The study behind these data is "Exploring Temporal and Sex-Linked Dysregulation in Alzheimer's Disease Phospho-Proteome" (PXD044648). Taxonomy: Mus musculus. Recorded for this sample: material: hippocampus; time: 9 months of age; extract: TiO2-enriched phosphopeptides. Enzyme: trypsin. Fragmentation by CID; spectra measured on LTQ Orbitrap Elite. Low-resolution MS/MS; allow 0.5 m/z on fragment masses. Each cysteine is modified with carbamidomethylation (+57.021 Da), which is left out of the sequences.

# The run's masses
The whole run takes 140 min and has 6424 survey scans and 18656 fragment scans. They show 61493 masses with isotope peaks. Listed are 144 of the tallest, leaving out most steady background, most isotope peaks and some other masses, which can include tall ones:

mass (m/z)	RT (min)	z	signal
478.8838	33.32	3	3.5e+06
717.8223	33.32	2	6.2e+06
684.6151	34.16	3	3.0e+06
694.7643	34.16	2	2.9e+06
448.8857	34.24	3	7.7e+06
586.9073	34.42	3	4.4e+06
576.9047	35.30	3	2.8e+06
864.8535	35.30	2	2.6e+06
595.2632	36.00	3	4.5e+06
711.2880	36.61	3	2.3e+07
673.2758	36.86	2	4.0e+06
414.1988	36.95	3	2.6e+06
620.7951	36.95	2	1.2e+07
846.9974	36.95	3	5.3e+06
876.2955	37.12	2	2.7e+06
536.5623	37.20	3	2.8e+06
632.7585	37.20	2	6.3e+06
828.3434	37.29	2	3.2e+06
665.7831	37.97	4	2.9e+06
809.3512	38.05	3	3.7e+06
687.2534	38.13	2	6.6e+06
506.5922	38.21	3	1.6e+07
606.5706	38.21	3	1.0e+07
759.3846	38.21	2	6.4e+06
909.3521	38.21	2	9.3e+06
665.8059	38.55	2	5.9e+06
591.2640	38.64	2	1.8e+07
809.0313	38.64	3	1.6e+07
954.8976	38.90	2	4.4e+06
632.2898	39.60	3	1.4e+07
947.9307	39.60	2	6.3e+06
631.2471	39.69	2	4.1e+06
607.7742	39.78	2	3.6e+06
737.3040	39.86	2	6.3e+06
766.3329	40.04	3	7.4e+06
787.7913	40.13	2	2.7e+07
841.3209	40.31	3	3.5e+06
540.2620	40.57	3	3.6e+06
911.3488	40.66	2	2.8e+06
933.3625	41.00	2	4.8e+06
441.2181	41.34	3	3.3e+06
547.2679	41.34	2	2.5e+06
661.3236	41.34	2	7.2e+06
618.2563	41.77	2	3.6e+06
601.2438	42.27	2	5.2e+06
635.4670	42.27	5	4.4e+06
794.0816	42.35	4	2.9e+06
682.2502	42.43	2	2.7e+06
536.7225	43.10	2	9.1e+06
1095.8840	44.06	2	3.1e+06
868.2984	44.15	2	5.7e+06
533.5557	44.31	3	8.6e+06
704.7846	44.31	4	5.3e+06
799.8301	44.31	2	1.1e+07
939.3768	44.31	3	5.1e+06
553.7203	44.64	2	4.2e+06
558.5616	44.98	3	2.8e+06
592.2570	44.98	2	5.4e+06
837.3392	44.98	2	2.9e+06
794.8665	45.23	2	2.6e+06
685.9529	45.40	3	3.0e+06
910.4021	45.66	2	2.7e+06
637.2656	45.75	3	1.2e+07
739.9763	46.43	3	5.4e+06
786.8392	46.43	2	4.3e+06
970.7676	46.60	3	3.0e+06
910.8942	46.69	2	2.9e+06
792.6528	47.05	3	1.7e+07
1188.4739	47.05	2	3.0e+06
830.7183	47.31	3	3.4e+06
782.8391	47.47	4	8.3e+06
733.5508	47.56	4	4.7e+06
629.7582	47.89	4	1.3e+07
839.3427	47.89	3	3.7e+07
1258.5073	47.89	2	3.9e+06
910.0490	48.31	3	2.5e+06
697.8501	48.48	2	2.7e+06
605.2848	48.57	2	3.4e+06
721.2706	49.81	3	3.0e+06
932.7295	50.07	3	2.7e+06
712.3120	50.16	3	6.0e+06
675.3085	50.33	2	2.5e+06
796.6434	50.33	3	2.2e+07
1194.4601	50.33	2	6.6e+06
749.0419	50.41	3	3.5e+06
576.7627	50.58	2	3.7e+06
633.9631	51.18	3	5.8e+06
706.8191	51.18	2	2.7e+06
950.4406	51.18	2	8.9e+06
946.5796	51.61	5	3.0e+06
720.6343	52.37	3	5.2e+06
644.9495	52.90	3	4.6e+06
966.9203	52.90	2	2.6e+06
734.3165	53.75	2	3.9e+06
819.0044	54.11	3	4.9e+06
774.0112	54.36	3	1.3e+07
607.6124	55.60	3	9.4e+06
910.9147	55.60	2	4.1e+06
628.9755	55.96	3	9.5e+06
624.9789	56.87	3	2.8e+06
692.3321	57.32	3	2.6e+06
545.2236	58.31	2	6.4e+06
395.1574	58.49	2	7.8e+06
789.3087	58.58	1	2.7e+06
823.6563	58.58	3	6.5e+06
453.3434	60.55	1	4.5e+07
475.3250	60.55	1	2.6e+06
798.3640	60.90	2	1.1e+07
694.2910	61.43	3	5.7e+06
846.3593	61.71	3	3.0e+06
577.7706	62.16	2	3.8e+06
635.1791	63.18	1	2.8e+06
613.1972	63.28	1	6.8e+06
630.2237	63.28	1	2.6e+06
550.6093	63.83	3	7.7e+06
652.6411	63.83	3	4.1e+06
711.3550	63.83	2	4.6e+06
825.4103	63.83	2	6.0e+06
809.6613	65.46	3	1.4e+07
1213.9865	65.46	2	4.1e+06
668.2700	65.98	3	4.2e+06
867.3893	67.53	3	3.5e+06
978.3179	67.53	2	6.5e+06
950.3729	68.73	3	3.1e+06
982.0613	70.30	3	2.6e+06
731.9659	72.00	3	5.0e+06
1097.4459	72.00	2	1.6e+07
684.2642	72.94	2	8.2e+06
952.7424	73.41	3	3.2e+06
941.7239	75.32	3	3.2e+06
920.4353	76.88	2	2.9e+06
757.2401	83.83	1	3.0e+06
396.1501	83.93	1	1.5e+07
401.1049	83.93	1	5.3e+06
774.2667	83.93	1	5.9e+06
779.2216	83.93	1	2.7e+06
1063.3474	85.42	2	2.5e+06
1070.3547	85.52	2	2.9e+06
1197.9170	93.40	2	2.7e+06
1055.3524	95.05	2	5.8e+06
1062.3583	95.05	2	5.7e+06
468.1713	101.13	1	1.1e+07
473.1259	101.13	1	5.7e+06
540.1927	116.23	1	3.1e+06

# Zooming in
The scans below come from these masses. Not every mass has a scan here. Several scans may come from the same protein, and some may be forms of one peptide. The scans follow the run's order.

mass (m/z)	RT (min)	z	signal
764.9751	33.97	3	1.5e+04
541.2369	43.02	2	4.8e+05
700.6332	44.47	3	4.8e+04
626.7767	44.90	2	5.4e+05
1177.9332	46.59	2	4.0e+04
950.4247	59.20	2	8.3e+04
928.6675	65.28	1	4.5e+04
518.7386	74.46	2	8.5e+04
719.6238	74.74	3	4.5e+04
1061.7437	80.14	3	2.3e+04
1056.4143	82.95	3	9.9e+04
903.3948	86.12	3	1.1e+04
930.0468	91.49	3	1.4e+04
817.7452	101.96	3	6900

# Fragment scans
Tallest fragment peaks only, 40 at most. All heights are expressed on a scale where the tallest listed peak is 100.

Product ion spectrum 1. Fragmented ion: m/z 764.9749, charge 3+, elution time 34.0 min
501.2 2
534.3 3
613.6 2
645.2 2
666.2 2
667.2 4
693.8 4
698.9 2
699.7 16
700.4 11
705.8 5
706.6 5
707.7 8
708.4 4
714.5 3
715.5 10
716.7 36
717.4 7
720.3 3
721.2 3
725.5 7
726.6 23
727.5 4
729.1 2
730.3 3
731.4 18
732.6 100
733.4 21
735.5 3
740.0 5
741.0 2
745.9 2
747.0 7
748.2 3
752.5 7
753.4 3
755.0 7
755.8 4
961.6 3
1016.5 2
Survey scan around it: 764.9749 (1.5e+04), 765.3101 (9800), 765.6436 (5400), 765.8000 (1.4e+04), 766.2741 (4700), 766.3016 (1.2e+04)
Peak labels:
mz,ion
730.3,y7
735.5,y13²⁺
961.6,b17²⁺
716.7,b19³⁺
726.6,y13-H2O²⁺ or b7-H3PO4
732.6,prec-H3PO4³⁺
Putative peptide: RGGRDS[+79.9663]DQDS[+79.9663]AEEGTAEKPK
Chance of being right: 85%
Source protein: F-box/LRR-repeat protein 3 (Fbxl3, Q8C4V4)

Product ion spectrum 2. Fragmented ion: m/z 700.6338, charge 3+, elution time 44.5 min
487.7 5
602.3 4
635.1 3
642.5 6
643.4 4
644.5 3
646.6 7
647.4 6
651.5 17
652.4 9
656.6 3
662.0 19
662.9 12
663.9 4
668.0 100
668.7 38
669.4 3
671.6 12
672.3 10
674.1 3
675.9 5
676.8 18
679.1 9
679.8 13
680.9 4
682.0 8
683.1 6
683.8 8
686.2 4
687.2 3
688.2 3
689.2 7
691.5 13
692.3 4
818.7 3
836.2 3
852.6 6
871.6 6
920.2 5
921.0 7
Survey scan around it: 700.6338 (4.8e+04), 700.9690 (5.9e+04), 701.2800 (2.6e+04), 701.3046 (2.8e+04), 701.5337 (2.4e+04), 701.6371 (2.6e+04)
Peak labels:
mz,ion
671.6,y12²⁺
676.8,b12²⁺
692.3,b13-H3PO4²⁺
668.0,prec-H3PO4³⁺
Putative peptide: IM[+15.9949]GFHRPGSGS[+79.9663]EEENQTK
Chance of being right: 50%
Alternative assignments: IM[+15.9949]GFHRPGS[+79.9663]GSEEENQTK (35%); IM[+15.9949]GFHRPGSGSEEENQT[+79.9663]K (5%)
The peaks do not settle the modification site.
Source protein: Guided entry of tail-anchored proteins factor CAMLG (Camlg, P49070)

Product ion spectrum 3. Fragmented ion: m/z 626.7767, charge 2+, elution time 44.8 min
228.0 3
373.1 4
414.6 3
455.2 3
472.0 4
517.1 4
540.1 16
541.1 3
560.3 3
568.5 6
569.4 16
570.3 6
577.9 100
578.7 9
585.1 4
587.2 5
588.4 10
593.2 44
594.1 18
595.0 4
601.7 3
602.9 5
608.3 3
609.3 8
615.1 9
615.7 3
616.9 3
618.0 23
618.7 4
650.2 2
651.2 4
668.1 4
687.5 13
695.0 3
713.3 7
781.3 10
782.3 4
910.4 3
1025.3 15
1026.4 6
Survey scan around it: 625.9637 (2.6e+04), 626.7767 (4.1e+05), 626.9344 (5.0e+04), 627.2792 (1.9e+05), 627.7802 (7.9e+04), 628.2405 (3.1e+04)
Peak labels:
mz,ion
373.1,y3
540.1,y4
668.1,y5
781.3,y6
910.4,y7
1025.3,y8
228.0,b2
472.0,b4
585.1,b5
713.3,b6
650.2,y5-H2O
651.2,y5-NH3
455.2,b4-NH3
782.3,b7-H3PO4
577.9,prec-H3PO4²⁺
618.0,prec-H2O²⁺
541.1,y4+i
1026.4,y8+i
Putative peptide: LNDELQS[+79.9663]PEK
Chance of being right: 99%
Source protein: 480-kDa ankyrinG (Ank3, W6PPR4)

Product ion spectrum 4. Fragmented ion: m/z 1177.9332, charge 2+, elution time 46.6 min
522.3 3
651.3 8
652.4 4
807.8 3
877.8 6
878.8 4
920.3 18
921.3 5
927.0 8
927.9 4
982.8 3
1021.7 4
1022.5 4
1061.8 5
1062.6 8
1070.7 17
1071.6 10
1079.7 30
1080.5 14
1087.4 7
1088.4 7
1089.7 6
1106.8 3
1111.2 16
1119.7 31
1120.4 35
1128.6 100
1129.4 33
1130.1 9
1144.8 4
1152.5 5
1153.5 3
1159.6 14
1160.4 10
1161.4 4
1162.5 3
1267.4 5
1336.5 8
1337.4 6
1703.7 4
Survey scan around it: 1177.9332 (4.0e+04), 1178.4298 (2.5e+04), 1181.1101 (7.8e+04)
Peak labels:
mz,ion
522.3,y4
651.3,y5
920.3,y8
1087.4,y9
927.0,y15²⁺
1119.7,y19²⁺
1152.5,b10
1267.4,b11
1703.7,b15
877.8,y15-H3PO4²⁺
1021.7,y18-H3PO4²⁺
1111.2,y19-H2O²⁺
1336.5,b12-H3PO4
1070.7,y18²⁺ or y19-H3PO4²⁺
1128.6,prec-H3PO4²⁺
652.4,y5+i
921.3,y8+i
1153.5,b10+i
1337.4,b12-H3PO4+i
Putative peptide: DVGTEPRS[+79.9663]DDDS[+79.9663]PGDESYPR picked at isotope +1
Chance of being right: 80%
Alternative assignments: DVGT[+79.9663]EPRSDDDS[+79.9663]PGDESYPR picked at isotope +1 (10%)
The peaks do not settle the modification site.
Source protein: Lysosomal-trafficking regulator (Lyst, P97412)

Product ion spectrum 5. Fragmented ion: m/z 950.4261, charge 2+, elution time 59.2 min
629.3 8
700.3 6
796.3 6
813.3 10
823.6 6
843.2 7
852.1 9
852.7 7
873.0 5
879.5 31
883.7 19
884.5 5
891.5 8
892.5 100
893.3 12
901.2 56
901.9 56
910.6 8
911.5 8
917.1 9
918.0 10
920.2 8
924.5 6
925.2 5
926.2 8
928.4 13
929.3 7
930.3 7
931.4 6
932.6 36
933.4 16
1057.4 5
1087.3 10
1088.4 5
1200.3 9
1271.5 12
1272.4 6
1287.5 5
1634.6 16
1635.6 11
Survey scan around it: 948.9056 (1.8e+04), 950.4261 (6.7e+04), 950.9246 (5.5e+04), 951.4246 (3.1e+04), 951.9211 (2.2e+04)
Peak labels:
mz,ion
843.2,y7
1087.3,y9
1200.3,y10
1271.5,y11
1634.6,y14
629.3,b5
700.3,b6
813.3,b7
928.4,b8
1057.4,b9
1287.5,b11
796.3,b7-NH3
901.9,prec-H3PO4²⁺
929.3,b8+i
1088.4,y9+i
1272.4,y11+i
Putative peptide: HQSYLALDETETS[+79.9663]PTK
Chance of being right: 75%
Alternative assignments: HQSYLALDETET[+79.9663]SPTK (5%); HQSYLALDETETSPT[+79.9663]K (5%)
The peaks do not settle the modification site.
Source protein: 480-kDa ankyrinG (Ank3, W6PPR4)

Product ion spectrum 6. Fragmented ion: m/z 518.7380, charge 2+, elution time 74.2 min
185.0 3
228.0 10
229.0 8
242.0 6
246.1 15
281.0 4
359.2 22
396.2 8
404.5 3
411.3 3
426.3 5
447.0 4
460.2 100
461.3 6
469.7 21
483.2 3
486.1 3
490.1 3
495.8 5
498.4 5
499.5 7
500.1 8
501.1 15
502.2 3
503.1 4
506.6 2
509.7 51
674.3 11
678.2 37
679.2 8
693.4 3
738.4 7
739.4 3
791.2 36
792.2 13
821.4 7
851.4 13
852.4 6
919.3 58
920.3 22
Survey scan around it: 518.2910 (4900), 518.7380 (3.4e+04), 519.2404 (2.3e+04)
Peak labels:
mz,ion
246.1,y2
359.2,y3
678.2,b6
791.2,b7
919.3,b8
228.0,y2-H2O
281.0,b3-H3PO4
693.4,b7-H3PO4
821.4,b8-H3PO4
469.7,prec-H3PO4²⁺
509.7,prec-H2O²⁺
679.2,b6+i
792.2,b7+i
920.3,b8+i
Putative peptide: NPS[+79.9663]LGEIQV
Chance of being right: 99%
Source protein: Neurotensin receptor type 2 (Ntsr2, P70310)

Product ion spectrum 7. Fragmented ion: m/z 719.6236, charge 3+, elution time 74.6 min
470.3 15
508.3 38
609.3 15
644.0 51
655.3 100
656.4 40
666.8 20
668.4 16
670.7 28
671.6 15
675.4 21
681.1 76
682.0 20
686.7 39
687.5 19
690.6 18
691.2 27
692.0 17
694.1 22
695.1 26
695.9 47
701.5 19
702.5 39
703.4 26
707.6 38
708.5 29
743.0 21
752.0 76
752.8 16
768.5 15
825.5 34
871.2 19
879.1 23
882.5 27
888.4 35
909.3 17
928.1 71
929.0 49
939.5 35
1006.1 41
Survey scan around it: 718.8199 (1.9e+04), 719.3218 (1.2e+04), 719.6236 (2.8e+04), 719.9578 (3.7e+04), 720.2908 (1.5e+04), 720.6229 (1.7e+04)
Peak labels:
mz,ion
508.3,y4
655.3,y5
768.5,y6
882.5,y8
939.5,y9
470.3,y9²⁺
644.0,y12²⁺
888.4,y16²⁺
871.2,b8
666.8,b13²⁺
752.0,b15²⁺
1006.1,b19²⁺
743.0,b15-H2O²⁺
825.5,y7 or b16²⁺
686.7,prec-H3PO4³⁺
656.4,y5+i
Putative peptide: GASS[+79.9663]PDM[+15.9949]EPSYGGGLFDM[+15.9949]VK
Chance of being right: 70%
Alternative assignments: GAS[+79.9663]SPDM[+15.9949]EPSYGGGLFDM[+15.9949]VK (15%)
The peaks do not settle the modification site.
Source protein: Auxilin (Dnajc6, Q80TZ3)

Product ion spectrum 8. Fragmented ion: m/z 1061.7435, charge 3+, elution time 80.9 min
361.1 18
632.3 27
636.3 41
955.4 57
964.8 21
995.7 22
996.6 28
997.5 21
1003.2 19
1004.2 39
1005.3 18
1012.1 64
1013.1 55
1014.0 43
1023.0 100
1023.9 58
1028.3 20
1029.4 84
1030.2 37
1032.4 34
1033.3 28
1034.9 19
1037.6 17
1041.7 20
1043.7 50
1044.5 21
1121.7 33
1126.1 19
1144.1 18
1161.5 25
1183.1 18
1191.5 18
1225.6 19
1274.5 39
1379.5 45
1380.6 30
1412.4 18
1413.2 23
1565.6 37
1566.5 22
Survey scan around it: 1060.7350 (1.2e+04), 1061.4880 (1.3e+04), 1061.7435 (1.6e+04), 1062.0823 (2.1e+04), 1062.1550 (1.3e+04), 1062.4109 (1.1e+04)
Peak labels:
mz,ion
636.3,y6
1121.7,y11
955.4,y17²⁺
1012.1,y18²⁺
1126.1,y20²⁺
1183.1,y21²⁺
361.1,b3
1161.5,b10
1023.0,b17-H2O²⁺
1225.6,b22-H3PO4²⁺
1274.5,b11 or b22²⁺
1412.4,y25²⁺ or b26-H3PO4²⁺
1029.4,prec-H3PO4³⁺
Putative peptide: M[+15.9949]NVPETMNEVLDM[+15.9949]S[+79.9663]DDEGEDAITGDTDK
Chance of being right: 65%
Alternative assignments: MNVPETM[+15.9949]NEVLDM[+15.9949]S[+79.9663]DDEGEDAITGDTDK (25%)
The peaks do not settle the modification site.
Source protein: a variant or close relative of 480-kDa ankyrinG (Ank3, W6PPR4)

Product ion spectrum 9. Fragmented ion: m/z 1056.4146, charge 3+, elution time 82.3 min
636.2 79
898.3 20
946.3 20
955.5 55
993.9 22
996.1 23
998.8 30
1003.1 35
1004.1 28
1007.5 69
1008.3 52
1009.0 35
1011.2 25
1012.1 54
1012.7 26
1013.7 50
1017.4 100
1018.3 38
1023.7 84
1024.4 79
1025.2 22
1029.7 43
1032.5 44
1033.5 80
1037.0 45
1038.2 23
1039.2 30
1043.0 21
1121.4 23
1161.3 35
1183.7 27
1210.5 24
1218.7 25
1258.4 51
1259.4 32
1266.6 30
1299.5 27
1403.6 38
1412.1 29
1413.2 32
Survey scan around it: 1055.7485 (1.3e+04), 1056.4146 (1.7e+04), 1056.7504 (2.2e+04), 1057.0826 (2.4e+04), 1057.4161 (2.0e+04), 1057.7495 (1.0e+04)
Peak labels:
mz,ion
636.2,y6
1121.4,y11
1266.6,b22²⁺
898.3,y17-H3PO4²⁺
1161.3,b10 or b21-H3PO4²⁺
Putative peptide: M[+15.9949]NVPETMNEVLDMS[+79.9663]DDEGEDAITGDTDK
Chance of being right: 45%
Alternative assignments: MNVPET[+79.9663]MNEVLDM[+15.9949]SDDEGEDAITGDTDK (5%)
The peaks do not settle the modification site.
Source protein: a variant or close relative of 480-kDa ankyrinG (Ank3, W6PPR4), if the peptide is right

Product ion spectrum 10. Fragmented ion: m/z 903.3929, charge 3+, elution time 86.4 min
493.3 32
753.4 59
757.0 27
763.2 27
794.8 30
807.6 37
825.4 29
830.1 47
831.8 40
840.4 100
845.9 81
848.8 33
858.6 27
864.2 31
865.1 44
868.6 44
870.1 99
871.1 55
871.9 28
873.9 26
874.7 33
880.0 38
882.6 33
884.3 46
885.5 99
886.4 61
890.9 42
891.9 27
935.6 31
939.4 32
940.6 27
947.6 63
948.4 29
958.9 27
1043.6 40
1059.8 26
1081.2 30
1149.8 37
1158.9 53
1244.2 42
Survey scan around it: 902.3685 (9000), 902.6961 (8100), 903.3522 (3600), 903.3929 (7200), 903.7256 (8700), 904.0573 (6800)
Peak labels:
mz,ion
493.3,y5
753.4,y7
840.4,y8
763.2,y14²⁺
939.4,b9
757.0,b14²⁺
825.4,b8-NH3
1059.8,b20-H3PO4²⁺
1244.2,b23-H2O²⁺
885.5,y16²⁺ or b16²⁺
Putative peptide: [-17.0265]-QPPS[+79.9663]PQGSPEDDTLEQVSFLDSSGK
Chance of being right: 35%
Alternative assignments: [-17.0265]-QPPSPQGS[+79.9663]PEDDTLEQVSFLDSSGK (25%)
The peaks do not settle the modification site.
Source protein: 480-kDa ankyrinG (Ank3, W6PPR4), if the peptide is right

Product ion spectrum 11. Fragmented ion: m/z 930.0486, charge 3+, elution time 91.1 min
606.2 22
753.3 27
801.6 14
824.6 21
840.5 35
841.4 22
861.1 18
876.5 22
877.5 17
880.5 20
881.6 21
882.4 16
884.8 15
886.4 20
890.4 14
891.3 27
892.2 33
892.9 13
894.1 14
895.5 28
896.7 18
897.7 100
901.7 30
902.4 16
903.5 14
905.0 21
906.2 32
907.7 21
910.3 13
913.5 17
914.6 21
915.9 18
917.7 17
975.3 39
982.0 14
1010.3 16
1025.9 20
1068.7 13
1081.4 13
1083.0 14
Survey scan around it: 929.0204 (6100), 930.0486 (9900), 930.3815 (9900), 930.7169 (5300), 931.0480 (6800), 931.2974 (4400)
Peak labels:
mz,ion
606.2,y6
753.3,y7
840.5,y8
975.3,b17²⁺
876.5,b16-H3PO4²⁺ or y16-H2O²⁺
897.7,prec-H3PO4³⁺
841.4,y8+i
Putative peptide: [-17.0265]-QPPS[+79.9663]PQGS[+79.9663]PEDDTLEQVSFLDSSGK
Chance of being right: 50%
Source protein: 480-kDa ankyrinG (Ank3, W6PPR4), if the peptide is right

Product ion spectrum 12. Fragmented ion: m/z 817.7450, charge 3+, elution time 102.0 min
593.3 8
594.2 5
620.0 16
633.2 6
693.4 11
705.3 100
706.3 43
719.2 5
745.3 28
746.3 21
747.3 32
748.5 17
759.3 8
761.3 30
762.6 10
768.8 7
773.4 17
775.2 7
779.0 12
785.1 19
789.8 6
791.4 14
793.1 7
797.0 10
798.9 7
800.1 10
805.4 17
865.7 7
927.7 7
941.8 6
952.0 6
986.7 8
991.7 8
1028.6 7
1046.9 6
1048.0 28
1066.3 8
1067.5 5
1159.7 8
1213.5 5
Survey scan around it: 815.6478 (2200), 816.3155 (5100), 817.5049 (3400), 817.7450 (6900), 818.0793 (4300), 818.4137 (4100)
Peak labels:
mz,ion
1028.6,y10
620.0,y12²⁺
1066.3,b9
1213.5,b10
991.7,b18²⁺
693.4,y13²⁺ or y7-H2O
1048.0,b19²⁺ or b20-H3PO4²⁺
785.1,prec-H3PO4³⁺
1067.5,b9+i
Putative peptide: VIST[+79.9663]PPT[+79.9663]PIFPISDDIGAIPIK
Chance of being right: 30%
Alternative assignments: VIS[+79.9663]TPPT[+79.9663]PIFPISDDIGAIPIK (15%); VIS[+79.9663]T[+79.9663]PPTPIFPISDDIGAIPIK (15%)
The peaks do not settle the modification site.
Source protein: Receptor-type tyrosine-protein phosphatase zeta (Ptprz1, B9EKR1), if the peptide is right

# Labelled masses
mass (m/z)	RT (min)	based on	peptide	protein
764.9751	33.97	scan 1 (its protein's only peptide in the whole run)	RGGRDS[+79.9663]DQDS[+79.9663]AEEGTAEKPK	Fbxl3 (rests on one peptide)
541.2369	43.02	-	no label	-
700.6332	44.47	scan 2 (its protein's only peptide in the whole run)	IM[+15.9949]GFHRPGSGS[+79.9663]EEENQTK (site uncertain)	Camlg (rests on one peptide)
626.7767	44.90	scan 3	LNDELQS[+79.9663]PEK	Ank3
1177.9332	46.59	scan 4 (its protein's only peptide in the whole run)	DVGTEPRS[+79.9663]DDDS[+79.9663]PGDESYPR picked at isotope +1 (site uncertain)	Lyst (rests on one peptide)
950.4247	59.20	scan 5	HQSYLALDETETS[+79.9663]PTK (site uncertain)	Ank3
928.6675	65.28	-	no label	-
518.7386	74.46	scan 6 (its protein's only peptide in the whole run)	NPS[+79.9663]LGEIQV	Ntsr2 (rests on one peptide)
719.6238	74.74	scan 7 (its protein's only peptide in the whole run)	GASS[+79.9663]PDM[+15.9949]EPSYGGGLFDM[+15.9949]VK (site uncertain)	Dnajc6 (rests on one peptide)
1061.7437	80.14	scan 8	M[+15.9949]NVPETMNEVLDM[+15.9949]S[+79.9663]DDEGEDAITGDTDK (site uncertain)	a variant or close relative of Ank3
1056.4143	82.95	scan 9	M[+15.9949]NVPETMNEVLDMS[+79.9663]DDEGEDAITGDTDK (only a guess)	a variant or close relative of Ank3, if the peptide is right
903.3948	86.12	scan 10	[-17.0265]-QPPS[+79.9663]PQGSPEDDTLEQVSFLDSSGK (only a guess)	Ank3, if the peptide is right
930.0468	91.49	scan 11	[-17.0265]-QPPS[+79.9663]PQGS[+79.9663]PEDDTLEQVSFLDSSGK (uncertain)	Ank3, if the peptide is right
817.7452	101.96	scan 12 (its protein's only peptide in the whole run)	VIST[+79.9663]PPT[+79.9663]PIFPISDDIGAIPIK (only a guess)	Ptprz1, if the peptide is right (rests on one peptide)

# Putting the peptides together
- Scans 3, 5 and 8: 3 peptides of 480-kDa ankyrinG (Ank3, W6PPR4) or of its close relatives. Scans 9, 10 and 11 may belong here too.